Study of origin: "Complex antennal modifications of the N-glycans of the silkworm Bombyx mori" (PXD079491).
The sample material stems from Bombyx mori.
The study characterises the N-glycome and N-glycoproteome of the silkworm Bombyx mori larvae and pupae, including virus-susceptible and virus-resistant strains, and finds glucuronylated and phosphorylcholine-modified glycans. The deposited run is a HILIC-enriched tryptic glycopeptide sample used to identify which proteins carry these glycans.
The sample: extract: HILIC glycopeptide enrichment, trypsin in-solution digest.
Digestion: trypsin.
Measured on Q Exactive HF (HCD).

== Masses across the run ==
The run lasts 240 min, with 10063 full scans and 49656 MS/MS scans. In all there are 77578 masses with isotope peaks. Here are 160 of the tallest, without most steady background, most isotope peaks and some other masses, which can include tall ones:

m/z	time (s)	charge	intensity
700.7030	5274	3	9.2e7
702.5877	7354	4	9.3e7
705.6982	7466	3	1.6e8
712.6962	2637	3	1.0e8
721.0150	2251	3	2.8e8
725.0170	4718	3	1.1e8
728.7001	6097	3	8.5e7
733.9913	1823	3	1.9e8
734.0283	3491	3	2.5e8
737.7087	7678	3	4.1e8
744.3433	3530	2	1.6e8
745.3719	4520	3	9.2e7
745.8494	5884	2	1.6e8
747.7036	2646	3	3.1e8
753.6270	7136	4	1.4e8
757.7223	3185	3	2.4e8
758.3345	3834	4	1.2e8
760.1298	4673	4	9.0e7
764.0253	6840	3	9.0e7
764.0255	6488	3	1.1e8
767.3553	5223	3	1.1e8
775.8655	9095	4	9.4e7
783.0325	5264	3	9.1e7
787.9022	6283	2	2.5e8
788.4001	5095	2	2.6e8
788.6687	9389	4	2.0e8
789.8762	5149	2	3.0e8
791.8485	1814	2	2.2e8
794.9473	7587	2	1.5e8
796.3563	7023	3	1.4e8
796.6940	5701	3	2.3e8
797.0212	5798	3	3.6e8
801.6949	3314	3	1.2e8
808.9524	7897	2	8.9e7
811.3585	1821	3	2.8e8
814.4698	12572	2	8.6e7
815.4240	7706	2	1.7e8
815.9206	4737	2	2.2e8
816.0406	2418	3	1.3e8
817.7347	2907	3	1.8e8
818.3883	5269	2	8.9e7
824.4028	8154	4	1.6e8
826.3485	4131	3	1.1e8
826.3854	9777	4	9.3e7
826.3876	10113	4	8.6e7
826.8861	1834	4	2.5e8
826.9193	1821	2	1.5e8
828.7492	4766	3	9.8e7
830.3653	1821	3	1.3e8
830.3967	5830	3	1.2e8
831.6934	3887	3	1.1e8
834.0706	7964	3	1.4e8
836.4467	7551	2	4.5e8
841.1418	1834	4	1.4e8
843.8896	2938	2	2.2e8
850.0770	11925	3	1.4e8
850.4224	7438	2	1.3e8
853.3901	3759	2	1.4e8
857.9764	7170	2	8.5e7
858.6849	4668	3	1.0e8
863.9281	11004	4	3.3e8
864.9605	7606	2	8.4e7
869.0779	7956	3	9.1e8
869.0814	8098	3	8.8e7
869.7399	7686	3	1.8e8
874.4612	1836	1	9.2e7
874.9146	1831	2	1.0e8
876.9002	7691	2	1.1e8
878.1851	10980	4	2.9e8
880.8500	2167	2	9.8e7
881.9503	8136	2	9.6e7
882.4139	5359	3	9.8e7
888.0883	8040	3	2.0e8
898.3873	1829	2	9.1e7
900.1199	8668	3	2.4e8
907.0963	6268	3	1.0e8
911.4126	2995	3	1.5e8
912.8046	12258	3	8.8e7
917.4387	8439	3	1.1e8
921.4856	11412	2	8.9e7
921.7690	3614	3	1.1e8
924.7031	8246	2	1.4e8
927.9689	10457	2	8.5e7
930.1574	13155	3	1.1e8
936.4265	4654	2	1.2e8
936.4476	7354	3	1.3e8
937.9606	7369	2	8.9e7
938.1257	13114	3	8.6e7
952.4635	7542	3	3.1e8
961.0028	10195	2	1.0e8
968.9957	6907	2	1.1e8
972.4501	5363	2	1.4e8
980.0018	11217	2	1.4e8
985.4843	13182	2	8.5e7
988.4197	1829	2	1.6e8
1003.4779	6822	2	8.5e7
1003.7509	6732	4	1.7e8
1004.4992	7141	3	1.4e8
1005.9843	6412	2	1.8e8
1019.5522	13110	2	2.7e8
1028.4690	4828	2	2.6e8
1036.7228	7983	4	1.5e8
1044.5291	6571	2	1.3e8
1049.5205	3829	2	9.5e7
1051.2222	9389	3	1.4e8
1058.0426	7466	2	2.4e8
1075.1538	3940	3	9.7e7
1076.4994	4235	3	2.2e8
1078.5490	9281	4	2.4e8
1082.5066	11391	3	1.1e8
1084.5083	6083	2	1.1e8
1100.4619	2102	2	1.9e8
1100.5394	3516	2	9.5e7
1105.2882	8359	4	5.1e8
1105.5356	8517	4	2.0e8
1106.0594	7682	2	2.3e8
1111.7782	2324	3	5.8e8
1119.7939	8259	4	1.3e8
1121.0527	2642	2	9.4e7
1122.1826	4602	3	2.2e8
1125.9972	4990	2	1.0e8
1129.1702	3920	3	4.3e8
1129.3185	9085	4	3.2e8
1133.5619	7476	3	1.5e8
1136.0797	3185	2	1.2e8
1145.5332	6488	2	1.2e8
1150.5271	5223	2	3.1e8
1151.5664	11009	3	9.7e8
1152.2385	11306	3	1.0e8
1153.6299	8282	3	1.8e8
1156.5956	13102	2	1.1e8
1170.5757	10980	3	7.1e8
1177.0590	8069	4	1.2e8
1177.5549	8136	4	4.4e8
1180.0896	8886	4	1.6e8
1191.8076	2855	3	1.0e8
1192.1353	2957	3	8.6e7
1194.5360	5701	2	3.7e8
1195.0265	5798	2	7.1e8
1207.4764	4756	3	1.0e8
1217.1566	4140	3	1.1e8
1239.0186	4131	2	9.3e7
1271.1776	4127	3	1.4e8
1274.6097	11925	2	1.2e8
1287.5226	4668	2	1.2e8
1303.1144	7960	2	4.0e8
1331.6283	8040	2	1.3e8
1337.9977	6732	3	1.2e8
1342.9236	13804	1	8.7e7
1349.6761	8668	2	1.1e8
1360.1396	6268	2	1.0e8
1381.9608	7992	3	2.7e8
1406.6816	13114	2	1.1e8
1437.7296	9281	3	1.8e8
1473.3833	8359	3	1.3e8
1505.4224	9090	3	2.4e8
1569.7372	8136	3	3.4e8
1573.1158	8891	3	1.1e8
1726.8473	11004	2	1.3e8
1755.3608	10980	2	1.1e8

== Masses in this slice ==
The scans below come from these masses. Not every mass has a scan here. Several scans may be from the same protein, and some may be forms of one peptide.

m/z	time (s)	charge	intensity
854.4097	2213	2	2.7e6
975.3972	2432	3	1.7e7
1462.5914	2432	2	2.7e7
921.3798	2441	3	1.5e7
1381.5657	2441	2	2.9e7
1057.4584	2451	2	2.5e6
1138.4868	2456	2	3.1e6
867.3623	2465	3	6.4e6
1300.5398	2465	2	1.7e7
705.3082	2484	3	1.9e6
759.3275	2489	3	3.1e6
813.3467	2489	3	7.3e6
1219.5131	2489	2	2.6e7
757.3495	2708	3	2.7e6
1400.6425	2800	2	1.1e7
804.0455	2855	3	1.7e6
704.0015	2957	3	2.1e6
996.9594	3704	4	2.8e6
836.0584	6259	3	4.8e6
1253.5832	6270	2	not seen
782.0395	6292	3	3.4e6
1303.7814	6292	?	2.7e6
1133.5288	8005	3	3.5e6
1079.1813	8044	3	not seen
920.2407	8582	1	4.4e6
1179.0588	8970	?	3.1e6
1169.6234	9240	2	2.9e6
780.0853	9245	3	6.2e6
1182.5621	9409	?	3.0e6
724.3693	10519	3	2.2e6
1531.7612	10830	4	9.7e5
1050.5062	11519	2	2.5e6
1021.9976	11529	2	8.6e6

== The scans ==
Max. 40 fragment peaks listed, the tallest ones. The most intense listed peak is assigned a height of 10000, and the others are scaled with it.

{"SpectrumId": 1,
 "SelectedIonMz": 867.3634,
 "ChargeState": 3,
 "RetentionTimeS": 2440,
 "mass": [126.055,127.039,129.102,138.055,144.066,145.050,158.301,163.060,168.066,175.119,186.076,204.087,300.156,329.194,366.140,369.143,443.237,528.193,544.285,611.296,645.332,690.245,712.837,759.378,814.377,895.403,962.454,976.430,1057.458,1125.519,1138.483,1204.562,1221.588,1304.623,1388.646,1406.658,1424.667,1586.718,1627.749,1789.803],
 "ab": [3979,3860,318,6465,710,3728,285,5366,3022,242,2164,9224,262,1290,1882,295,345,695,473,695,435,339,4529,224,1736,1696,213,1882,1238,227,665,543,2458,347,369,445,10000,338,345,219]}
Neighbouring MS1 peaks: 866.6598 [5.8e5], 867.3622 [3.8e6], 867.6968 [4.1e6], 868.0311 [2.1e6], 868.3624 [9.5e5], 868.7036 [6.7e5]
Peptide matches:
1. LGEYN[Glycan:HexNAc2Hex6]TTNPGR, probable
Protein: Phenoloxidase-activating enzyme (PPAE, Q9XXV0)
Peaks accounted for: 175.119 (y1 +R), 329.194 (y3 +PG), 443.237 (y4 +N), 544.285 (y5 +T), 645.332 (y6 +T), 759.378 (y7 +N), 300.156 (b3 +LGE), 138.055 (oxonium HexNAc fragment), 144.066 (oxonium HexNAc fragment), 168.066 (oxonium HexNAc-2H2O), 186.076 (oxonium HexNAc-H2O), 204.087 (oxonium HexNAc), 366.140 (oxonium HexHexNAc), 528.193 (oxonium Hex2HexNAc), 611.296 (Y0++), 712.837 (Y1++), 814.377 (Y2++), 895.403 (Y3++), 976.430 (Y4++), 1057.458 (Y5++), 1221.588 (Y0), 1424.667 (Y1), 1627.749 (Y2), 1789.803 (Y3)

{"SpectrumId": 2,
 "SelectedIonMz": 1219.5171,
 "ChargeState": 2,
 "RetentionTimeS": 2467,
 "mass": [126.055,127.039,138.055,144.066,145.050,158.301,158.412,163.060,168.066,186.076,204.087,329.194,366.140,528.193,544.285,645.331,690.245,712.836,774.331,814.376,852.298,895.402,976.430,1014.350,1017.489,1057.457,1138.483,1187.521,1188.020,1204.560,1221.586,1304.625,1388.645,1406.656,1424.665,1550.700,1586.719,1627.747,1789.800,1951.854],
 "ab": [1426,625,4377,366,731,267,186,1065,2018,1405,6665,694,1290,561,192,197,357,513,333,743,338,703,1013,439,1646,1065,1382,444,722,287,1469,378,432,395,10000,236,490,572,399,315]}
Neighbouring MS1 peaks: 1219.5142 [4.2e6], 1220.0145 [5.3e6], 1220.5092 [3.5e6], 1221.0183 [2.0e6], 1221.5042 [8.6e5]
Peptide matches:
1. LGEYNTTNPGR with an N-glycan of about 1216 Da, composition not settled, probable
Protein: Phenoloxidase-activating enzyme (PPAE, Q9XXV0)
Peaks accounted for: 329.194 (y3 +PGR), 544.285 (y5 +TN), 645.331 (y6 +T), 138.055 (oxonium HexNAc fragment), 144.066 (oxonium HexNAc fragment), 168.066 (oxonium HexNAc-2H2O), 186.076 (oxonium HexNAc-H2O), 204.087 (oxonium HexNAc), 366.140 (oxonium HexHexNAc), 528.193 (oxonium Hex2HexNAc), 712.836 (Y1++), 814.376 (Y2++), 895.402 (Y3++), 976.430 (Y4++), 1057.457 (Y5++), 1221.586 (Y0), 1424.665 (Y1), 1627.747 (Y2), 1789.800 (Y3), 1951.854 (Y4)

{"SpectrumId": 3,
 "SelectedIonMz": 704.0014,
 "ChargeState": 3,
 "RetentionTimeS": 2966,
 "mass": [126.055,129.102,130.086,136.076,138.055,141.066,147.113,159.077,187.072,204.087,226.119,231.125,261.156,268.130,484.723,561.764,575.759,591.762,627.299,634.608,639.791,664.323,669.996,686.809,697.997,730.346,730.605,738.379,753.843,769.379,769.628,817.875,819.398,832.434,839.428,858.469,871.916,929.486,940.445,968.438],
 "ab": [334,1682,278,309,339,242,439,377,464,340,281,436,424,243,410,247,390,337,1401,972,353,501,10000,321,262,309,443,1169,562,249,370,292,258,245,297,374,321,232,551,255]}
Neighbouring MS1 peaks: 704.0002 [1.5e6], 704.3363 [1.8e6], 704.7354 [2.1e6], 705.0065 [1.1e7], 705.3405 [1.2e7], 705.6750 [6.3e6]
Peptide matches:
1. RVHAC[Carbamidomethyl]QSEMTATPPNPEGK, possible
Protein: Phenoloxidase-activating enzyme (PPAE, Q9XXV0), if the peptide is right
Peaks accounted for: 147.113 (y1 +K), 738.379 (y7), 839.428 (y8 +T), 968.438 (b8), 484.723 (b8++), 686.809 (b12++), 129.102 (y1-H2O), 130.086 (y1-NH3), 627.299 (y12-H2O++), 591.762 (b10-H2O++), 940.445 (a8), 697.997 (p-H2O+++)

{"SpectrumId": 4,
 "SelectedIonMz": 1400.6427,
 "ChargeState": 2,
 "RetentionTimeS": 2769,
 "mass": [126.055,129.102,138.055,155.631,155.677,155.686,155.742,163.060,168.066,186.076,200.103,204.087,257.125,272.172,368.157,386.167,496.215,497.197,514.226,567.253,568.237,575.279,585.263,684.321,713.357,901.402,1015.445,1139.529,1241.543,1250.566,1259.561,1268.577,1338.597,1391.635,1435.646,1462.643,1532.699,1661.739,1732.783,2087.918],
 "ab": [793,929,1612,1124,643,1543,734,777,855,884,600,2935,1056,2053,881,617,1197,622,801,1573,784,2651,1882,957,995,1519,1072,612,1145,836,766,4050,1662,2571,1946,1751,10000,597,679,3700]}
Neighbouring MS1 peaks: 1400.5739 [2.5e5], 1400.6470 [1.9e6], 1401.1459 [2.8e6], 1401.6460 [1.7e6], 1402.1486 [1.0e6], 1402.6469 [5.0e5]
Peptide matches: unassigned

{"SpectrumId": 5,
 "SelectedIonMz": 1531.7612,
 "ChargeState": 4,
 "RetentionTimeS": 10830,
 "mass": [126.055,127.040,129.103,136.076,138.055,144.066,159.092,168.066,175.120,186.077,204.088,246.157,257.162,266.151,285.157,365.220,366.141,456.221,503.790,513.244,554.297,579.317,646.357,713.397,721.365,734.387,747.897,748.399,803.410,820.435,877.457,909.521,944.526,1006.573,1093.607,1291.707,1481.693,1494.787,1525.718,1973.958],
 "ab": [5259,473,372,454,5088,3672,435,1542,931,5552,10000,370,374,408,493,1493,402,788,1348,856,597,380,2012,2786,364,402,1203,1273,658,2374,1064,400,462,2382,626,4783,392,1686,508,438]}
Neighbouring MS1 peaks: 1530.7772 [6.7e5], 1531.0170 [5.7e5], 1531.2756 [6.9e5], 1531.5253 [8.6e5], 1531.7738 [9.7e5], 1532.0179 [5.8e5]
Peptide matches: unknown

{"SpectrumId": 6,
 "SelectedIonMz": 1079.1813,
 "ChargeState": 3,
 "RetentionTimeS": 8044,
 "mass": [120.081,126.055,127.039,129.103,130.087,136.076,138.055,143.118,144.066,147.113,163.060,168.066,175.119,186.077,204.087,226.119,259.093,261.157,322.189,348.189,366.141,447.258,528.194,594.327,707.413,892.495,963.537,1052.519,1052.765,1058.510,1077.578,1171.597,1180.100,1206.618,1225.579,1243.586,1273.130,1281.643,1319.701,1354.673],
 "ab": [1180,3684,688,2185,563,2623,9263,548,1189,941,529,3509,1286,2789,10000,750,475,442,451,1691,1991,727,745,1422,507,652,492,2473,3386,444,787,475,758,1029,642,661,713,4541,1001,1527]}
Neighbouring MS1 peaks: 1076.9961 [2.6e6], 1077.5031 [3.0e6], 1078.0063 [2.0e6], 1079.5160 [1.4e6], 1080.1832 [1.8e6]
Peptide matches:
1. ALHSN[Glycan:HexNAc2Hex2Fuc1]STETVLENANAIFVSNK, probable
Protein: Serpin domain-containing protein (693100, A0A8R2QXL9)
Peaks accounted for: 147.113 (y1 +K), 261.157 (y2 +N), 348.189 (y3 +S), 447.258 (y4 +V), 594.327 (y5 +F), 707.413 (y6 +I), 892.495 (y8 +NA), 963.537 (y9 +A), 1077.578 (y10 +N), 1206.618 (y11 +E), 1319.701 (y12 +L), 322.189 (b3 +ALH), 129.103 (y1-H2O), 130.087 (y1-NH3), 138.055 (oxonium HexNAc fragment), 144.066 (oxonium HexNAc fragment), 168.066 (oxonium HexNAc-2H2O), 186.077 (oxonium HexNAc-H2O), 204.087 (oxonium HexNAc), 366.141 (oxonium HexHexNAc), 528.194 (oxonium Hex2HexNAc), 1180.100 (Y0++), 1281.643 (Y1++), 1354.673 (Y1+Fuc++), 120.081 (imm F)

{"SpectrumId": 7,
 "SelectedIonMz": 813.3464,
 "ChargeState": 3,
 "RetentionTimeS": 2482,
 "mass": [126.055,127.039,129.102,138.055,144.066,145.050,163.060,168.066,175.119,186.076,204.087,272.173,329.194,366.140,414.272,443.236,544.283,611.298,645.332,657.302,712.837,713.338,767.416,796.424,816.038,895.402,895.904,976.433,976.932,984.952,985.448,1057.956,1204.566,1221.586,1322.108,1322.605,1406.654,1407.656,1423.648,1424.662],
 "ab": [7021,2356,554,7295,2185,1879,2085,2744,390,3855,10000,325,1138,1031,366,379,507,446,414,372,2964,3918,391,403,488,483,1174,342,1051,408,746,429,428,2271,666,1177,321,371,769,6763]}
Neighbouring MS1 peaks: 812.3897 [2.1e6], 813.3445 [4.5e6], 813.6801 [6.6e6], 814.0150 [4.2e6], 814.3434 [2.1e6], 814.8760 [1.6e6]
Peptide matches:
1. LGEYN[Glycan:HexNAc2Hex5]TTNPGR, probable
Protein: Phenoloxidase-activating enzyme (PPAE, Q9XXV0)
Peaks accounted for: 175.119 (y1 +R), 329.194 (y3 +PG), 443.236 (y4 +N), 544.283 (y5 +T), 645.332 (y6 +T), 138.055 (oxonium HexNAc fragment), 144.066 (oxonium HexNAc fragment), 168.066 (oxonium HexNAc-2H2O), 186.076 (oxonium HexNAc-H2O), 204.087 (oxonium HexNAc), 366.140 (oxonium HexHexNAc), 611.298 (Y0++), 712.837 (Y1++), 895.402 (Y3++), 976.433 (Y4++), 1221.586 (Y0), 1424.662 (Y1), 713.338 (Y1++ iso1)

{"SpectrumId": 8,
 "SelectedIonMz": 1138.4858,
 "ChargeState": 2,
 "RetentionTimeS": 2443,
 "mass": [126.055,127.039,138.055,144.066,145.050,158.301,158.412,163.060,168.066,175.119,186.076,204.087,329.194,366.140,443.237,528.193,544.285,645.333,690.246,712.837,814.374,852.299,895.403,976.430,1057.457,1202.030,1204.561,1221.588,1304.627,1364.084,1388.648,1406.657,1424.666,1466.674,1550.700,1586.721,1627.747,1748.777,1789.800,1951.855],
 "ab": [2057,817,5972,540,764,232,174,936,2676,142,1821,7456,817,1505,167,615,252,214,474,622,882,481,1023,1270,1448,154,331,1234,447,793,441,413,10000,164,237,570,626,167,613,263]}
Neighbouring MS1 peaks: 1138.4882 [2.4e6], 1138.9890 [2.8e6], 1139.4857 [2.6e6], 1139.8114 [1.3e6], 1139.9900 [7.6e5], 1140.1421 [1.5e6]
Peptide matches:
1. LGEYN[Glycan:HexNAc2Hex4]TTNPGR, probable
Protein: Phenoloxidase-activating enzyme (PPAE, Q9XXV0)
Peaks accounted for: 175.119 (y1 +R), 329.194 (y3 +PG), 443.237 (y4 +N), 544.285 (y5 +T), 645.333 (y6 +T), 138.055 (oxonium HexNAc fragment), 144.066 (oxonium HexNAc fragment), 168.066 (oxonium HexNAc-2H2O), 186.076 (oxonium HexNAc-H2O), 204.087 (oxonium HexNAc), 366.140 (oxonium HexHexNAc), 528.193 (oxonium Hex2HexNAc), 712.837 (Y1++), 814.374 (Y2++), 895.403 (Y3++), 976.430 (Y4++), 1057.457 (Y5++), 1221.588 (Y0), 1424.666 (Y1), 1627.747 (Y2), 1789.800 (Y3), 1951.855 (Y4)

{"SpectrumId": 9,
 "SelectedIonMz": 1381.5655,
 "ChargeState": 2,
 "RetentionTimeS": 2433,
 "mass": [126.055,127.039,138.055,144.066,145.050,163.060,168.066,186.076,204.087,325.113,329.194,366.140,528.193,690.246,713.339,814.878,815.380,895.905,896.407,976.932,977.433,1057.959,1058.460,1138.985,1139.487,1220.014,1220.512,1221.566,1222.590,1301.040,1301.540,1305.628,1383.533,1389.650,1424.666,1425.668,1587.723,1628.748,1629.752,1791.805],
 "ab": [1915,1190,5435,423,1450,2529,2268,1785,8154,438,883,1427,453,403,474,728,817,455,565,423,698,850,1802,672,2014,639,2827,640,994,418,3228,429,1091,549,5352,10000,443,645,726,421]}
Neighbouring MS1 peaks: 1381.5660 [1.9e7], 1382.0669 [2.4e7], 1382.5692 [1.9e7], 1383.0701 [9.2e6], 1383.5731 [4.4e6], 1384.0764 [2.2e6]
Peptide matches: no confident match

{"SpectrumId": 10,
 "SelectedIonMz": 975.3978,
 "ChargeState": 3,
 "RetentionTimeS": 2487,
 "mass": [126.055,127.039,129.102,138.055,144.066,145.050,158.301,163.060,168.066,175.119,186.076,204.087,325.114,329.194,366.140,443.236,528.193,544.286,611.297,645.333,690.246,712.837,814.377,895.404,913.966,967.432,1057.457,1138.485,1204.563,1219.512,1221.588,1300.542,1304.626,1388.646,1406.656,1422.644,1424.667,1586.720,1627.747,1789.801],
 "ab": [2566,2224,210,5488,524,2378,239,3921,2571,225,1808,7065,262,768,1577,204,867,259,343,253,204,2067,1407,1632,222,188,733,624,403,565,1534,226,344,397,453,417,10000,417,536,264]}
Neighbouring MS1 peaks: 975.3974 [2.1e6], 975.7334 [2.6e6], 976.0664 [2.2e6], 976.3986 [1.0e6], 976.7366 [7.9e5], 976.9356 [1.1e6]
Peptide matches:
1. LGEYN[Glycan:HexNAc2Hex8]TTNPGR, probable
Protein: Phenoloxidase-activating enzyme (PPAE, Q9XXV0)
Peaks accounted for: 175.119 (y1 +R), 329.194 (y3 +PG), 443.236 (y4 +N), 544.286 (y5 +T), 645.333 (y6 +T), 138.055 (oxonium HexNAc fragment), 144.066 (oxonium HexNAc fragment), 168.066 (oxonium HexNAc-2H2O), 186.076 (oxonium HexNAc-H2O), 204.087 (oxonium HexNAc), 366.140 (oxonium HexHexNAc), 528.193 (oxonium Hex2HexNAc), 611.297 (Y0++), 712.837 (Y1++), 814.377 (Y2++), 895.404 (Y3++), 1057.457 (Y5++), 1221.588 (Y0), 1424.667 (Y1), 1627.747 (Y2), 1789.801 (Y3)

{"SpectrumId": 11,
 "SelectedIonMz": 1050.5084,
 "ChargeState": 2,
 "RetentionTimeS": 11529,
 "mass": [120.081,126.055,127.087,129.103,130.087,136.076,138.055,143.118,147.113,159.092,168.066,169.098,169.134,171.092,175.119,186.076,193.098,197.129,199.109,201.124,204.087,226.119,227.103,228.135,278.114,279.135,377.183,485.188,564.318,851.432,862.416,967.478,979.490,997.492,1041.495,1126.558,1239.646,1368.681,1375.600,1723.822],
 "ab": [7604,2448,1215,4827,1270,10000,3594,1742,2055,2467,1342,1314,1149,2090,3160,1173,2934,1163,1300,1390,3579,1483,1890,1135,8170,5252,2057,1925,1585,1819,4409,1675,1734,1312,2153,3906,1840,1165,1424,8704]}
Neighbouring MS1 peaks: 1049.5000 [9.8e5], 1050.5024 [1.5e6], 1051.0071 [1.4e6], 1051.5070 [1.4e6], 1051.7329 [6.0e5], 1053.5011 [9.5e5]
Peptide matches:
1. [Carbamidomethyl]-YGVPEEEIFQTADLFER, likely
Protein: Calponin-homology (CH) domain-containing protein (101738621, A0A8R2AJ40), if the peptide is right
Peaks accounted for: 175.119 (y1 +R), 564.318 (y4 +LFE), 851.432 (y7 +TAD), 979.490 (y8 +Q), 1126.558 (y9 +F), 1239.646 (y10 +I), 1368.681 (y11 +E), 1723.822 (y14 +PEE), 862.416 (y14++), 278.114 (b2 +[Carbamidomethyl]-YG), 377.183 (b3 +V), 193.098 (a1), 1041.495 (p-H2O++), 169.134 (internal-VP-CO), 197.129 (internal-VP), 199.109 (internal-PE-CO), 227.103 (internal-PE), 485.188 (internal-PEEE), 120.081 (imm F), 136.076 (imm Y)

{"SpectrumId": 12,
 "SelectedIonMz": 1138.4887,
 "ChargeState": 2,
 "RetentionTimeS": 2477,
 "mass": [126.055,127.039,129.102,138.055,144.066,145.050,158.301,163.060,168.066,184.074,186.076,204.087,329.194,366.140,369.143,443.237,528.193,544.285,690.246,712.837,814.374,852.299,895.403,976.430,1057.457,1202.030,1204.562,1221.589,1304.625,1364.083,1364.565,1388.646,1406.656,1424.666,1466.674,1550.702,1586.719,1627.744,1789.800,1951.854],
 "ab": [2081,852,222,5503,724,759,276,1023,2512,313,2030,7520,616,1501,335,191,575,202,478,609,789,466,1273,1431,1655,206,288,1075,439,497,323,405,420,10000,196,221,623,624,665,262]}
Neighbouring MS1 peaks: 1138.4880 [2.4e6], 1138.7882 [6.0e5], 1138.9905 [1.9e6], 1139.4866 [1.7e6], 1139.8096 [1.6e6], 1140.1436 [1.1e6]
Peptide matches:
1. LGEYN[Glycan:HexNAc2Hex4]TTNPGR, probable
Protein: Phenoloxidase-activating enzyme (PPAE, Q9XXV0)
Peaks accounted for: 329.194 (y3 +PGR), 443.237 (y4 +N), 544.285 (y5 +T), 138.055 (oxonium HexNAc fragment), 144.066 (oxonium HexNAc fragment), 168.066 (oxonium HexNAc-2H2O), 186.076 (oxonium HexNAc-H2O), 204.087 (oxonium HexNAc), 366.140 (oxonium HexHexNAc), 528.193 (oxonium Hex2HexNAc), 712.837 (Y1++), 814.374 (Y2++), 895.403 (Y3++), 976.430 (Y4++), 1057.457 (Y5++), 1221.589 (Y0), 1424.666 (Y1), 1627.744 (Y2), 1789.800 (Y3), 1951.854 (Y4)

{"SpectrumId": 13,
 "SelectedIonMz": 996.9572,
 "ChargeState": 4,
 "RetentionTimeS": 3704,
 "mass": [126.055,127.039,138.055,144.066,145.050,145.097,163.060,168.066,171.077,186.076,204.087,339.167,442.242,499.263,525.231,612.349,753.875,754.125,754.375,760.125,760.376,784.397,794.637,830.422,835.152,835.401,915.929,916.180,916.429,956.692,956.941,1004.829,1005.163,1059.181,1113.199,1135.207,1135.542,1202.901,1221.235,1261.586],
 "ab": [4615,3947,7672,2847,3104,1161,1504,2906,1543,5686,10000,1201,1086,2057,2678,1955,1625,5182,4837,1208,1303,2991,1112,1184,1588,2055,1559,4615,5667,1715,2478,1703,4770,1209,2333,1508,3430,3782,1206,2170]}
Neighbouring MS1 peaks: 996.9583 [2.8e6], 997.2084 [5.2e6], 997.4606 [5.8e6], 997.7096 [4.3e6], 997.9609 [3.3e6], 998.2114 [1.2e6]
Peptide matches: unknown

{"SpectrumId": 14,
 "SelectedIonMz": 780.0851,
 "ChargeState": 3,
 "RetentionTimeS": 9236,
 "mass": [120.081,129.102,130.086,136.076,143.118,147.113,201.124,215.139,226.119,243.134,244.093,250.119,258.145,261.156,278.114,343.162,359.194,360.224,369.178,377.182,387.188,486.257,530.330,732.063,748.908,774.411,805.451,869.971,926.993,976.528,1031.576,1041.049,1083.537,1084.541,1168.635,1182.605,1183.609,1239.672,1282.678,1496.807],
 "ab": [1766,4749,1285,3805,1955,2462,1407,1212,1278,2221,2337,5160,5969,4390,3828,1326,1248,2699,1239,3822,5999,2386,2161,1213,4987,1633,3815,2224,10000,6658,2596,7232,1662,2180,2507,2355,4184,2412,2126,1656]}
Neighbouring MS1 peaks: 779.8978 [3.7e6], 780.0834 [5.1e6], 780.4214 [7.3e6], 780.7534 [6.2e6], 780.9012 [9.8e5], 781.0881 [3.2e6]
Peptide matches:
1. SGIEVNEIGSIAHSATEIGIVNK, confident
Protein: Serpin domain-containing protein (693100, A0A8R2QXL9)
Peaks accounted for: 147.113 (y1 +K), 261.156 (y2 +N), 360.224 (y3 +V), 530.330 (y5 +GI), 1031.576 (y10), 1168.635 (y11 +H), 1239.672 (y12 +A), 1496.807 (y15 +GSI), 748.908 (y15++), 805.451 (y16++ +I), 869.971 (y17++ +E), 926.993 (y18++ +N), 976.528 (y19++ +V), 1041.049 (y20++ +E), 732.063 (y21+++ +I), 258.145 (b3 +SGI), 387.188 (b4 +E), 486.257 (b5 +V), 129.102 (y1-H2O), 130.086 (y1-NH3), 369.178 (b4-H2O), 359.194 (a4), 774.411 (p-NH3+++), 201.124 (internal-SI), 215.139 (internal-IE-CO), 243.134 (internal-IE), 244.093 (internal-NE), 343.162 (internal-EVN)

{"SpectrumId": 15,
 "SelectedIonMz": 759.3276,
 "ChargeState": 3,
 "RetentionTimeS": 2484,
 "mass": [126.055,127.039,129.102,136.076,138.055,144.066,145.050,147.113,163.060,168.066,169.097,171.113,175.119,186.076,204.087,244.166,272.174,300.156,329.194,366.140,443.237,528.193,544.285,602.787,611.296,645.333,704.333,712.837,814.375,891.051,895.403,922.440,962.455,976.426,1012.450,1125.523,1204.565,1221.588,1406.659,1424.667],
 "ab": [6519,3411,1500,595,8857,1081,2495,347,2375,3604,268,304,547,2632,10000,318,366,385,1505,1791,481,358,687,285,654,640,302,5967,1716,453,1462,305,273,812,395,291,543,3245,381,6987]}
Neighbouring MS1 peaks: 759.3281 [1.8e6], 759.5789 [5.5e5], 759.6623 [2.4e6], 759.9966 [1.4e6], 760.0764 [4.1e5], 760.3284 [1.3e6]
Peptide matches:
1. LGEYN[Glycan:HexNAc2Hex4]TTNPGR, probable
Protein: Phenoloxidase-activating enzyme (PPAE, Q9XXV0)
Peaks accounted for: 175.119 (y1 +R), 329.194 (y3 +PG), 443.237 (y4 +N), 544.285 (y5 +T), 645.333 (y6 +T), 922.440 (y8 +YN), 171.113 (b2 +LG), 300.156 (b3 +E), 138.055 (oxonium HexNAc fragment), 144.066 (oxonium HexNAc fragment), 168.066 (oxonium HexNAc-2H2O), 186.076 (oxonium HexNAc-H2O), 204.087 (oxonium HexNAc), 366.140 (oxonium HexHexNAc), 528.193 (oxonium Hex2HexNAc), 611.296 (Y0++), 712.837 (Y1++), 814.375 (Y2++), 895.403 (Y3++), 976.426 (Y4++), 1221.588 (Y0), 1424.667 (Y1), 136.076 (imm Y)

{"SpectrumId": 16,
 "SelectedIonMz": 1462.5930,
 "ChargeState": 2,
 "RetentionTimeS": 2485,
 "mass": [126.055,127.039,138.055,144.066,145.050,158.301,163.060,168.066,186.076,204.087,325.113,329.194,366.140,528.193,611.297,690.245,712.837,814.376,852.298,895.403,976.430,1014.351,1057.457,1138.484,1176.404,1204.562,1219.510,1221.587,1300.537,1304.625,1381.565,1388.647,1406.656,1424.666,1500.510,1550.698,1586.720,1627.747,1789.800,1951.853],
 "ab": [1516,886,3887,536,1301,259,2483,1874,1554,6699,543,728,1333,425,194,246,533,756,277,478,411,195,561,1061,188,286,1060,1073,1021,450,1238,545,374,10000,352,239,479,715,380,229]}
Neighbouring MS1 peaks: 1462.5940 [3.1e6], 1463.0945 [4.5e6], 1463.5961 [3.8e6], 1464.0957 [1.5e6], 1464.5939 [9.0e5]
Peptide matches: not identified

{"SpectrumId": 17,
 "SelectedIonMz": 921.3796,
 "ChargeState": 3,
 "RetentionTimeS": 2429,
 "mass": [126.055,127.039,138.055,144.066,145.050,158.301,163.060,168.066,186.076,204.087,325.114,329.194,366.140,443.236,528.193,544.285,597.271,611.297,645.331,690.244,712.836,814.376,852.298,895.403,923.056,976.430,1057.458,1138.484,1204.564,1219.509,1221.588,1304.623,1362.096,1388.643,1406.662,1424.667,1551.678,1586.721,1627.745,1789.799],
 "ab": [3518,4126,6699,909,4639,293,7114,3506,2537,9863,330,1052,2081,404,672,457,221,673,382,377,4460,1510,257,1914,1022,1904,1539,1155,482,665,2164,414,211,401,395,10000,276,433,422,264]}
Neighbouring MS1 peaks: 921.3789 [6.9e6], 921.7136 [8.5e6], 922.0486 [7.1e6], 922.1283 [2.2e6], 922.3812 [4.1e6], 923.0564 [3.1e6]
Peptide matches:
1. LGEYN[Glycan:HexNAc2Hex7]TTNPGR, probable
Protein: Phenoloxidase-activating enzyme (PPAE, Q9XXV0)
Peaks accounted for: 329.194 (y3 +PGR), 443.236 (y4 +N), 544.285 (y5 +T), 645.331 (y6 +T), 138.055 (oxonium HexNAc fragment), 144.066 (oxonium HexNAc fragment), 168.066 (oxonium HexNAc-2H2O), 186.076 (oxonium HexNAc-H2O), 204.087 (oxonium HexNAc), 366.140 (oxonium HexHexNAc), 528.193 (oxonium Hex2HexNAc), 597.271 (Y3+++), 611.297 (Y0++), 712.836 (Y1++), 814.376 (Y2++), 895.403 (Y3++), 976.430 (Y4++), 1057.458 (Y5++), 1221.588 (Y0), 1424.667 (Y1), 1627.745 (Y2), 1789.799 (Y3)

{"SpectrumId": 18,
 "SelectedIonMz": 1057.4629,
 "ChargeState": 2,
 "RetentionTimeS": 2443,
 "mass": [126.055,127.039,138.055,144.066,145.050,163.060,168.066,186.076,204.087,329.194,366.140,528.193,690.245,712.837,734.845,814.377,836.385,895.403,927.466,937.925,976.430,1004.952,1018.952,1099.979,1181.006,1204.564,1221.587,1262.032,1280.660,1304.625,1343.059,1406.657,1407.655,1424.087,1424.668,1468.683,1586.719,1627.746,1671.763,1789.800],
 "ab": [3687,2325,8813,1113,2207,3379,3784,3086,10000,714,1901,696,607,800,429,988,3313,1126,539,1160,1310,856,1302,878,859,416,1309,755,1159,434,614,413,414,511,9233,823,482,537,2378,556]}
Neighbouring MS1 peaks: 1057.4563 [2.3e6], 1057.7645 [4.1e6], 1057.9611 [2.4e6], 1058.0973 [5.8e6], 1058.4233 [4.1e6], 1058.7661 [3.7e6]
Peptide matches: no confident match

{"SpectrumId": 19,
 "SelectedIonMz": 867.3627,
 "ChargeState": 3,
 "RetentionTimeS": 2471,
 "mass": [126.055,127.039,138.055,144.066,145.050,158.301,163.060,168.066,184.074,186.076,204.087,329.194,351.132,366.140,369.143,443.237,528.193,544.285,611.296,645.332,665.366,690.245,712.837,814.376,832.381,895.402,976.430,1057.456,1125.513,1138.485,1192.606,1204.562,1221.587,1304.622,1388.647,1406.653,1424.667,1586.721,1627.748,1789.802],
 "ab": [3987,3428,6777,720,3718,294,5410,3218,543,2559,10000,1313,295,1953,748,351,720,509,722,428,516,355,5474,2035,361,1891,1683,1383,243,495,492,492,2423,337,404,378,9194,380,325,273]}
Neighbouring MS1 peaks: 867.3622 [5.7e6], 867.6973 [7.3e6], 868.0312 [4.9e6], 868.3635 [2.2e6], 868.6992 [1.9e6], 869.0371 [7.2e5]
Peptide matches:
1. LGEYN[Glycan:HexNAc2Hex6]TTNPGR, probable
Protein: Phenoloxidase-activating enzyme (PPAE, Q9XXV0)
Peaks accounted for: 329.194 (y3 +PGR), 443.237 (y4 +N), 544.285 (y5 +T), 645.332 (y6 +T), 138.055 (oxonium HexNAc fragment), 144.066 (oxonium HexNAc fragment), 168.066 (oxonium HexNAc-2H2O), 186.076 (oxonium HexNAc-H2O), 204.087 (oxonium HexNAc), 366.140 (oxonium HexHexNAc), 528.193 (oxonium Hex2HexNAc), 611.296 (Y0++), 712.837 (Y1++), 814.376 (Y2++), 895.402 (Y3++), 976.430 (Y4++), 1057.456 (Y5++), 1221.587 (Y0), 1424.667 (Y1), 1627.748 (Y2), 1789.802 (Y3)

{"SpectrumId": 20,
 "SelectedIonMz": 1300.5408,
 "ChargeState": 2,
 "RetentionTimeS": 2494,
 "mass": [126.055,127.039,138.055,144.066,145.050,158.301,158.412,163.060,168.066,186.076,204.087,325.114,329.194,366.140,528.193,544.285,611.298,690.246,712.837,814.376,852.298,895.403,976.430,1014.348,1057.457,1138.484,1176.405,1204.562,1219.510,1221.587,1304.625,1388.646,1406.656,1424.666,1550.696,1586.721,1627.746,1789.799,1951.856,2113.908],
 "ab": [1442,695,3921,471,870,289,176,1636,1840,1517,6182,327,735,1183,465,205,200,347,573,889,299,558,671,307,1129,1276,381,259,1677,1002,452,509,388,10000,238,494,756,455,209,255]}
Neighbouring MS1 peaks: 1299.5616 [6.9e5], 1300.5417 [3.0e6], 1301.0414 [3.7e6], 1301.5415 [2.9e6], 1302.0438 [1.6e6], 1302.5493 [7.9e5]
Peptide matches:
1. LGEYN[Glycan:HexNAc2Hex6]TTNPGR, probable
Protein: Phenoloxidase-activating enzyme (PPAE, Q9XXV0)
Peaks accounted for: 329.194 (y3 +PGR), 544.285 (y5 +TN), 138.055 (oxonium HexNAc fragment), 144.066 (oxonium HexNAc fragment), 168.066 (oxonium HexNAc-2H2O), 186.076 (oxonium HexNAc-H2O), 204.087 (oxonium HexNAc), 366.140 (oxonium HexHexNAc), 528.193 (oxonium Hex2HexNAc), 611.298 (Y0++), 712.837 (Y1++), 814.376 (Y2++), 895.403 (Y3++), 976.430 (Y4++), 1057.457 (Y5++), 1221.587 (Y0), 1424.666 (Y1), 1627.746 (Y2), 1789.799 (Y3), 1951.856 (Y4), 2113.908 (Y5)

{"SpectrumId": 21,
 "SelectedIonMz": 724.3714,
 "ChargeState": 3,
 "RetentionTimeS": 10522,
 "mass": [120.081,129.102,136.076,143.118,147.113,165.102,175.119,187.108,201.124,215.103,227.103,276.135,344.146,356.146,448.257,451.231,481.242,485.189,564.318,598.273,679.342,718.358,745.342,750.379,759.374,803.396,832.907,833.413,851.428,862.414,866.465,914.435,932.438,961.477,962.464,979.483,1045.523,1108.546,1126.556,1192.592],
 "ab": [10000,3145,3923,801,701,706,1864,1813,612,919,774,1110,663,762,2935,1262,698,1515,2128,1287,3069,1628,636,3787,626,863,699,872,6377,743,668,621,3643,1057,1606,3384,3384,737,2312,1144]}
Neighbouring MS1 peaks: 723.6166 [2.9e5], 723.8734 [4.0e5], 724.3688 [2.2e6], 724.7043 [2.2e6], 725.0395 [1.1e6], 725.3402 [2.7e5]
Peptide matches:
1. KYGVPEEEIFQTADLFER, confident
Protein: Calponin-homology (CH) domain-containing protein (101738621, A0A8R2AJ40)
Peaks accounted for: 175.119 (y1 +R), 451.231 (y3 +FE), 564.318 (y4 +L), 679.342 (y5 +D), 750.379 (y6 +A), 851.428 (y7 +T), 979.483 (y8 +Q), 1126.556 (y9 +F), 862.414 (y14++), 448.257 (b4), 803.396 (b7 +PEE), 932.438 (b8 +E), 1045.523 (b9 +I), 1192.592 (b10 +F), 833.413 (y7-H2O), 961.477 (y8-H2O), 962.464 (y8-NH3), 481.242 (y8-H2O++), 1108.546 (y9-H2O), 914.435 (b8-H2O), 718.358 (p-H2O+++), 227.103 (internal-PE), 276.135 (internal-FQ), 356.146 (internal-PEE), 485.189 (internal-PEEE), 598.273 (internal-PEEEI), 745.342 (internal-PEEEIF), 120.081 (imm F), 136.076 (imm Y)

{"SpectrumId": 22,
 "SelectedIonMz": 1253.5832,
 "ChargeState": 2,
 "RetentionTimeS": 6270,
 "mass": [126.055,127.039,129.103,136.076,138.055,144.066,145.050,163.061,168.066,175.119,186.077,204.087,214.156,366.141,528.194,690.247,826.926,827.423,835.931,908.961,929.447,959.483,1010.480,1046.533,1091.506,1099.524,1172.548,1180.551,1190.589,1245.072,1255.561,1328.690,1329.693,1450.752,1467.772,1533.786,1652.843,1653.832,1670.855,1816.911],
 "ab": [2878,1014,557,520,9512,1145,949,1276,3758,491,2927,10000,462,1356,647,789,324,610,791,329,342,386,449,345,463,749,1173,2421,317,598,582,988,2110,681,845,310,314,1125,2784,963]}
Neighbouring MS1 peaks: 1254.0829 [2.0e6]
Peptide matches: none found

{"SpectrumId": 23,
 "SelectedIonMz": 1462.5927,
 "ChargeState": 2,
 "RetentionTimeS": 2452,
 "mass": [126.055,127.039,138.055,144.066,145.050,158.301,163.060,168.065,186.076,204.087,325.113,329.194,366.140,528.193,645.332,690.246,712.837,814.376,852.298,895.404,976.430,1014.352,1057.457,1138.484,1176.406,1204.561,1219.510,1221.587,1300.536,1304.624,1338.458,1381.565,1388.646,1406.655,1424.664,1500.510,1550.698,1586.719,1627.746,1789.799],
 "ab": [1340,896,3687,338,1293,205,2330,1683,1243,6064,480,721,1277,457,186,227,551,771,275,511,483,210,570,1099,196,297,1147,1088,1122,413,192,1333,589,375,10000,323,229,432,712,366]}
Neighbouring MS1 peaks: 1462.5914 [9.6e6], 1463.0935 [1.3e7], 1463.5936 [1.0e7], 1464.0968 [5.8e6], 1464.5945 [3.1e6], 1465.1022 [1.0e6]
Peptide matches:
1. LGEYN[Glycan:HexNAc2Hex8]TTNPGR, probable
Protein: Phenoloxidase-activating enzyme (PPAE, Q9XXV0)
Peaks accounted for: 329.194 (y3 +PGR), 645.332 (y6 +TTN), 138.055 (oxonium HexNAc fragment), 144.066 (oxonium HexNAc fragment), 168.065 (oxonium HexNAc-2H2O), 186.076 (oxonium HexNAc-H2O), 204.087 (oxonium HexNAc), 366.140 (oxonium HexHexNAc), 528.193 (oxonium Hex2HexNAc), 712.837 (Y1++), 814.376 (Y2++), 895.404 (Y3++), 976.430 (Y4++), 1057.457 (Y5++), 1221.587 (Y0), 1424.664 (Y1), 1627.746 (Y2), 1789.799 (Y3)

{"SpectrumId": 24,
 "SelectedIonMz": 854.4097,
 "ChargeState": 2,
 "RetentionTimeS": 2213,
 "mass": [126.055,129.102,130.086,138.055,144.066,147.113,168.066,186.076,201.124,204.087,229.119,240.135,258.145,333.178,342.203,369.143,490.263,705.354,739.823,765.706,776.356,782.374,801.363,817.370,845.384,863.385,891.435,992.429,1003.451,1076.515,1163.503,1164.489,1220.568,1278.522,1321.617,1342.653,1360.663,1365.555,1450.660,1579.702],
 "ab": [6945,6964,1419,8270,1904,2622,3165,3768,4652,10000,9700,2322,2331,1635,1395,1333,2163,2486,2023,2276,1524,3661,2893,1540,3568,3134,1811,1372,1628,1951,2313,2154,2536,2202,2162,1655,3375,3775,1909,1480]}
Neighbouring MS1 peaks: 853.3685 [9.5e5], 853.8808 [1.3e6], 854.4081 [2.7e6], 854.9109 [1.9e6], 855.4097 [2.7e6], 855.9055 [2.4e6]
Peptide matches:
1. KEETGSGGAWSQSQQK, confident
Protein: Uncharacterized protein (A0A8R1WJE2)
Peaks accounted for: 147.113 (y1 +K), 490.263 (y4 +SQQ), 705.354 (y6 +SQ), 891.435 (y7 +W), 1076.515 (y10 +GGA), 1220.568 (y12 +GS), 1321.617 (y13 +T), 1450.660 (y14 +E), 1579.702 (y15 +E), 258.145 (b2 +KE), 817.370 (b9), 1003.451 (b10 +W), 129.102 (y1-H2O), 130.086 (y1-NH3), 240.135 (b2-H2O)

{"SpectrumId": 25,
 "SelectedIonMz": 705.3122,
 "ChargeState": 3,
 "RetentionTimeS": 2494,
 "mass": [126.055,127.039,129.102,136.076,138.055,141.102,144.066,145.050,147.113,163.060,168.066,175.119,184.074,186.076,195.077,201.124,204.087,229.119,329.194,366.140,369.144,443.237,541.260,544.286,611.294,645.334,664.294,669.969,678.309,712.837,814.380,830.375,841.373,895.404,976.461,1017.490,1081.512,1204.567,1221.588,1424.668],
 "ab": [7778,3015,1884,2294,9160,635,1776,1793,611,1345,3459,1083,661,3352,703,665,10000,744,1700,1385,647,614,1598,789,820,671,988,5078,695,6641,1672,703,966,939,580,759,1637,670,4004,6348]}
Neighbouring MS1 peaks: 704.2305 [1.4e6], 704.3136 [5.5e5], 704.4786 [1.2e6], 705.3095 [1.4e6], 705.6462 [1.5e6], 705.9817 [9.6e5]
Peptide matches:
1. LGEYNTTNPGR plus an N-glycan near 892 Da; its composition is open, probable
Protein: Phenoloxidase-activating enzyme (PPAE, Q9XXV0)
Peaks accounted for: 175.119 (y1 +R), 329.194 (y3 +PG), 443.237 (y4 +N), 544.286 (y5 +T), 645.334 (y6 +T), 678.309 (b6), 138.055 (oxonium HexNAc fragment), 144.066 (oxonium HexNAc fragment), 168.066 (oxonium HexNAc-2H2O), 186.076 (oxonium HexNAc-H2O), 204.087 (oxonium HexNAc), 366.140 (oxonium HexHexNAc), 611.294 (Y0++), 712.837 (Y1++), 814.380 (Y2++), 895.404 (Y3++), 1221.588 (Y0), 1424.668 (Y1), 136.076 (imm Y)

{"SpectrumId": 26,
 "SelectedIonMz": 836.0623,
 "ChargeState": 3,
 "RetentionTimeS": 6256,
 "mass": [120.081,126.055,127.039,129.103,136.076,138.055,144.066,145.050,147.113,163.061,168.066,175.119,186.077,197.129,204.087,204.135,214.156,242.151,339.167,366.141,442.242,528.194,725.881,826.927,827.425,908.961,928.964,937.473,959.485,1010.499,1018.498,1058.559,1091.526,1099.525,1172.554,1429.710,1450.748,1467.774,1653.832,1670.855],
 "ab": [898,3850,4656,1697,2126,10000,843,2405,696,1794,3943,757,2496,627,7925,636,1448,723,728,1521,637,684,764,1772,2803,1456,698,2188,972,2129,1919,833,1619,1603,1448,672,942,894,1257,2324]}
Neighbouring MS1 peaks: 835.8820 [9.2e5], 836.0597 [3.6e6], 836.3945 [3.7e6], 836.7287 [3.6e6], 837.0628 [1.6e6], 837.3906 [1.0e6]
Peptide matches:
1. QINAWVSNITHGK carrying about 1038 Da of N-glycan of unsettled composition, probable
Protein: Serpin domain-containing protein (693100, A0A8R2QXL9)
Peaks accounted for: 147.113 (y1 +K), 204.135 (y2 +G), 442.242 (y4 +TH), 242.151 (b2 +QI), 129.103 (y1-H2O), 339.167 (b3-NH3), 214.156 (a2), 138.055 (oxonium HexNAc fragment), 144.066 (oxonium HexNAc fragment), 168.066 (oxonium HexNAc-2H2O), 186.077 (oxonium HexNAc-H2O), 204.087 (oxonium HexNAc), 366.141 (oxonium HexHexNAc), 528.194 (oxonium Hex2HexNAc), 908.961 (Y1+Fuc++), 937.473 (Y2++), 1010.499 (Y2+Fuc++), 1018.498 (Y3++), 1099.525 (Y4++), 1467.774 (Y0), 1670.855 (Y1)

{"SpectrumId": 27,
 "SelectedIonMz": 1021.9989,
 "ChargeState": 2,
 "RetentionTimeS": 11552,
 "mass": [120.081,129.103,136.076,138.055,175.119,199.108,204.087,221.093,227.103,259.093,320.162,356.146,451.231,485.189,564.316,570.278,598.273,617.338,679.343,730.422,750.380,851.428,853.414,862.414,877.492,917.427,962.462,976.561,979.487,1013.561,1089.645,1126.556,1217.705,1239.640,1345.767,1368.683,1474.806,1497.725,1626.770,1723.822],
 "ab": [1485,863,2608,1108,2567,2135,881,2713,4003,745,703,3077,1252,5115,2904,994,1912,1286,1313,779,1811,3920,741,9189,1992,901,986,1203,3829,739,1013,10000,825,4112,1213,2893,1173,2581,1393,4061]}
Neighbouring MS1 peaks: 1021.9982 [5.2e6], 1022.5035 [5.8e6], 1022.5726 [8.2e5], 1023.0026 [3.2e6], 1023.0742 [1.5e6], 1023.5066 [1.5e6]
Relative to scan 21, this peptide measures about 128.11 Da lighter. Shared peaks include scan 21's y3, y4, y5, y6, y7, y8, y9 and y14++. Moved by the same mass: scan 21's b9 to 917.427 (b8 here).
Peptide matches:
1. YGVPEEEIFQTADLFER, confident
Protein: Calponin-homology (CH) domain-containing protein (101738621, A0A8R2AJ40)
Peaks accounted for: 175.119 (y1 +R), 451.231 (y3 +FE), 564.316 (y4 +L), 679.343 (y5 +D), 750.380 (y6 +A), 851.428 (y7 +T), 979.487 (y8 +Q), 1126.556 (y9 +F), 1239.640 (y10 +I), 1368.683 (y11 +E), 1497.725 (y12 +E), 1626.770 (y13 +E), 1723.822 (y14 +P), 862.414 (y14++), 221.093 (b2 +YG), 320.162 (b3 +V), 917.427 (b8), 962.462 (y8-NH3), 853.414 (y14-H2O++), 199.108 (internal-PE-CO), 227.103 (internal-PE), 259.093 (internal-EE), 356.146 (internal-PEE), 485.189 (internal-PEEE), 598.273 (internal-PEEEI), 120.081 (imm F), 136.076 (imm Y)
Apparently also in the isolation window: QLSQLEQQLVFLSLGNAR, charge 2, m/z 1022.57; its peaks: 617.338 (y6), 730.422 (y7), 877.492 (y8), 976.561 (y9), 1089.645 (y10), 1217.705 (y11), 1345.767 (y12), 1474.806 (y13)

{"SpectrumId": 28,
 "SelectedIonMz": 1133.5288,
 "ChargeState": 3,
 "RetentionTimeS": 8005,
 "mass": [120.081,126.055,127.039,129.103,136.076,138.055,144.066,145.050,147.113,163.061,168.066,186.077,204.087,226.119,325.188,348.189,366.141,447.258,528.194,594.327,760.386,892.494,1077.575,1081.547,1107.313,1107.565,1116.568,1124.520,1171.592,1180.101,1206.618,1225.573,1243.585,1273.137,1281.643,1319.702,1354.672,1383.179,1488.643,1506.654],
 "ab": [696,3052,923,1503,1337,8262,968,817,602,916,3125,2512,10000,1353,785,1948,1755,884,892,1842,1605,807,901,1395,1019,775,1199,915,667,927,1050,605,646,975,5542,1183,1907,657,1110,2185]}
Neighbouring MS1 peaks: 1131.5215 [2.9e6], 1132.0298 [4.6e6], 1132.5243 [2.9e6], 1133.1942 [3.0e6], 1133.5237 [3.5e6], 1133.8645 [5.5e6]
Peptide matches:
1. ALHSN[Glycan:HexNAc2Hex3Fuc1]STETVLENANAIFVSNK as its M+1 isotope, probable
Protein: Serpin domain-containing protein (693100, A0A8R2QXL9)
Peaks accounted for: 147.113 (y1 +K), 348.189 (y3 +SN), 447.258 (y4 +V), 594.327 (y5 +F), 892.494 (y8 +NAI), 1077.575 (y10 +NA), 1206.618 (y11 +E), 1319.702 (y12 +L), 129.103 (y1-H2O), 138.055 (oxonium HexNAc fragment), 144.066 (oxonium HexNAc fragment), 168.066 (oxonium HexNAc-2H2O), 186.077 (oxonium HexNAc-H2O), 204.087 (oxonium HexNAc), 366.141 (oxonium HexHexNAc), 528.194 (oxonium Hex2HexNAc), 1180.101 (Y0++), 1281.643 (Y1++), 1354.672 (Y1+Fuc++), 1383.179 (Y2++), 120.081 (imm F)

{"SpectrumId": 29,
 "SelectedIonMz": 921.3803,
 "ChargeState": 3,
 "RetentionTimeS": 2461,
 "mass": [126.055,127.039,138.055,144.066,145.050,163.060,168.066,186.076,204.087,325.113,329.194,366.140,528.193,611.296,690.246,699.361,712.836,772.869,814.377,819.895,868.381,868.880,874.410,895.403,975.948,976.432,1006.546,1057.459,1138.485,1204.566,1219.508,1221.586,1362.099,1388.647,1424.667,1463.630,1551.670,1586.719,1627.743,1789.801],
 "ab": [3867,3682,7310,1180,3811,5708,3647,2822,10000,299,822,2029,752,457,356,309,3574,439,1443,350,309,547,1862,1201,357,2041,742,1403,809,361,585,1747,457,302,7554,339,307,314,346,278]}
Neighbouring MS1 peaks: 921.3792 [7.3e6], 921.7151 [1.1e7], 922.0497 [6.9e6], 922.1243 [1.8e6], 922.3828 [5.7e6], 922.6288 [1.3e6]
Peptide matches: unidentified

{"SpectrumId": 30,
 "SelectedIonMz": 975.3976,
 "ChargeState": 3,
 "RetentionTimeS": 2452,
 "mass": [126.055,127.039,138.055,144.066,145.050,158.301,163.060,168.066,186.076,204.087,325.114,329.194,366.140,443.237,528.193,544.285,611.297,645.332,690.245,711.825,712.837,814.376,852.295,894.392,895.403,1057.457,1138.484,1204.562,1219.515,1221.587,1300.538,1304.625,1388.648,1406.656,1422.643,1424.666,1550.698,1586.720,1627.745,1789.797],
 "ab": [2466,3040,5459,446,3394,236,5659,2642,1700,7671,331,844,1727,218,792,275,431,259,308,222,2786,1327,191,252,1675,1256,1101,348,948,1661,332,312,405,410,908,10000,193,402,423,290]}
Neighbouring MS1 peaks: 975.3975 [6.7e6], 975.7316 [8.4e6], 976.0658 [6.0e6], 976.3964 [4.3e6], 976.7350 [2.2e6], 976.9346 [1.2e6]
Peptide matches:
1. LGEYN[Glycan:HexNAc2Hex8]TTNPGR, probable
Protein: Phenoloxidase-activating enzyme (PPAE, Q9XXV0)
Peaks accounted for: 329.194 (y3 +PGR), 443.237 (y4 +N), 544.285 (y5 +T), 645.332 (y6 +T), 138.055 (oxonium HexNAc fragment), 144.066 (oxonium HexNAc fragment), 168.066 (oxonium HexNAc-2H2O), 186.076 (oxonium HexNAc-H2O), 204.087 (oxonium HexNAc), 366.140 (oxonium HexHexNAc), 528.193 (oxonium Hex2HexNAc), 611.297 (Y0++), 712.837 (Y1++), 814.376 (Y2++), 895.403 (Y3++), 1057.457 (Y5++), 1221.587 (Y0), 1424.666 (Y1), 1627.745 (Y2), 1789.797 (Y3)

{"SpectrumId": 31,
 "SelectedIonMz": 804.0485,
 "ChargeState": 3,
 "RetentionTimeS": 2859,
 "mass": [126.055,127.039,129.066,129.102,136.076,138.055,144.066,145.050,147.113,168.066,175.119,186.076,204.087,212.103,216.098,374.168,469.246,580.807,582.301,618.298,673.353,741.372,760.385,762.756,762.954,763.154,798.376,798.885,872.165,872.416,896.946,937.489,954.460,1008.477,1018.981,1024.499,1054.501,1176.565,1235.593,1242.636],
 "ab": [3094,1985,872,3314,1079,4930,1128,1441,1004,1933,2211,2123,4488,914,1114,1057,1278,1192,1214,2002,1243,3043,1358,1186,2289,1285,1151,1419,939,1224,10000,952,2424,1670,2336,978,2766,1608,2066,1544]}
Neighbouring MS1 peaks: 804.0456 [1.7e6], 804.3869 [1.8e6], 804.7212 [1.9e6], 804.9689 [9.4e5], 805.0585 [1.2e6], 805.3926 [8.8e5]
Peptide matches:
1. SSQAEDPVDSEAKEPGERPPER, probable
Protein: Glycosylphosphatidylinositol anchor attachment 1 protein (101747211, A0A8R2ANM2)
Peaks accounted for: 175.119 (y1 +R), 937.489 (y8), 469.246 (y8++), 741.372 (y13++), 798.885 (y14++ +D), 896.946 (y16++ +PV), 954.460 (y17++ +D), 1018.981 (y18++ +E), 1054.501 (y19++ +A), 374.168 (b4)
Apparently also in the isolation window: TNTHKPDDVPAPNTYSPDKADK, charge 3, m/z 804.38; its peaks: 147.113 (y1), 216.098 (b2), 582.301 (b5), 673.353 (y6), 760.385 (y7), 1008.477 (b9), 1024.499 (y9), 1176.565 (b11), 1235.593 (y11)

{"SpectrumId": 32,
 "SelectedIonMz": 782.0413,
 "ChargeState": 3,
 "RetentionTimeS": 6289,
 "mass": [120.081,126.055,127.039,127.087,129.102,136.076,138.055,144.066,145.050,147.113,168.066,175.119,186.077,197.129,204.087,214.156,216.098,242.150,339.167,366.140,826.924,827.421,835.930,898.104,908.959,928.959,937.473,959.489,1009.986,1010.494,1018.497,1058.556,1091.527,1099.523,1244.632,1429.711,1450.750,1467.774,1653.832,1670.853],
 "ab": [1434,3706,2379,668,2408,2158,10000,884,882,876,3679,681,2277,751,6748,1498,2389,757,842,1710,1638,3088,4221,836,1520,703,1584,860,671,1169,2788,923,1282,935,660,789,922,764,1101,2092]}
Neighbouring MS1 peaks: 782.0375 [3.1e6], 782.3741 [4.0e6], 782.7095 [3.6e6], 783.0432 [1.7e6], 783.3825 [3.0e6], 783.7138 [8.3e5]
Peptide matches: no reliable match

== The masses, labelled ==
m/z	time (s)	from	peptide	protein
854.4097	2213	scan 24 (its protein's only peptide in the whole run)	KEETGSGGAWSQSQQK	Uncharacterized protein (A0A8R1WJE2) (rests on one peptide)
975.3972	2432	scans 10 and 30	LGEYN[Glycan:HexNAc2Hex8]TTNPGR	PPAE
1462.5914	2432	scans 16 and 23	LGEYN[Glycan:HexNAc2Hex8]TTNPGR	PPAE
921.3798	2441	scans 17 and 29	LGEYN[Glycan:HexNAc2Hex7]TTNPGR	PPAE
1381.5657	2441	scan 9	unknown	-
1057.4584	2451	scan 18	unknown	-
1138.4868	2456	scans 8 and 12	LGEYN[Glycan:HexNAc2Hex4]TTNPGR	PPAE
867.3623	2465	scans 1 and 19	LGEYN[Glycan:HexNAc2Hex6]TTNPGR	PPAE
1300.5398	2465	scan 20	LGEYN[Glycan:HexNAc2Hex6]TTNPGR	PPAE
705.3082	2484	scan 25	LGEYNTTNPGR plus an N-glycan near 892 Da; its composition is open	PPAE
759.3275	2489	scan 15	LGEYN[Glycan:HexNAc2Hex4]TTNPGR	PPAE
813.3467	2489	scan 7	LGEYN[Glycan:HexNAc2Hex5]TTNPGR	PPAE
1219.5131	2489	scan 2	LGEYNTTNPGR carrying about 1216 Da of N-glycan of unsettled composition	PPAE
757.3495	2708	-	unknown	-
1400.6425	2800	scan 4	unknown	-
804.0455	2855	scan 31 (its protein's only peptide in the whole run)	SSQAEDPVDSEAKEPGERPPER	Glycosylphosphatidylinositol anchor attachment 1 protein (A0A8R2ANM2) (rests on one peptide)
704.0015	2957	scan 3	RVHAC[Carbamidomethyl]QSEMTATPPNPEGK (uncertain)	PPAE, if the peptide is right
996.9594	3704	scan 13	unknown	-
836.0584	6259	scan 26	QINAWVSNITHGK, glycosylated (about 1038 Da of glycan, composition uncertain)	Serpin domain-containing protein (A0A8R2QXL9)
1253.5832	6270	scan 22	unknown	-
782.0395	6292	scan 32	unknown	-
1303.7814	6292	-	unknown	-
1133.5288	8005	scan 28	ALHSN[Glycan:HexNAc2Hex3Fuc1]STETVLENANAIFVSNK as its M+1 isotope	Serpin domain-containing protein (A0A8R2QXL9)
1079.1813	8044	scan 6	ALHSN[Glycan:HexNAc2Hex2Fuc1]STETVLENANAIFVSNK	Serpin domain-containing protein (A0A8R2QXL9)
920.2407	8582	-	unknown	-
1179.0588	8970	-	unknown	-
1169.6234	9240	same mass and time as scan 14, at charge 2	SGIEVNEIGSIAHSATEIGIVNK	Serpin domain-containing protein (A0A8R2QXL9)
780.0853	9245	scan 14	SGIEVNEIGSIAHSATEIGIVNK	Serpin domain-containing protein (A0A8R2QXL9)
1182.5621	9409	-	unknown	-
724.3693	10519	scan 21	KYGVPEEEIFQTADLFER	Calponin-homology (CH) domain-containing protein (A0A8R2AJ40)
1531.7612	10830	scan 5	unknown	-
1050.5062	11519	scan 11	[Carbamidomethyl]-YGVPEEEIFQTADLFER (uncertain)	Calponin-homology (CH) domain-containing protein (A0A8R2AJ40), if the peptide is right
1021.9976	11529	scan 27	YGVPEEEIFQTADLFER	Calponin-homology (CH) domain-containing protein (A0A8R2AJ40)

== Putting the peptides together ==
- Scans 6, 14, 26 and 28: 3 peptides of Serpin domain-containing protein (693100, A0A8R2QXL9). These scans cover residues 203-215, 388-410 and 558-579 of its 873 residues.
- Scans 21 and 27: 2 peptides of Calponin-homology (CH) domain-containing protein (101738621, A0A8R2AJ40). These scans cover residues 76-93 of its 169 residues. Scan 11 may belong here too.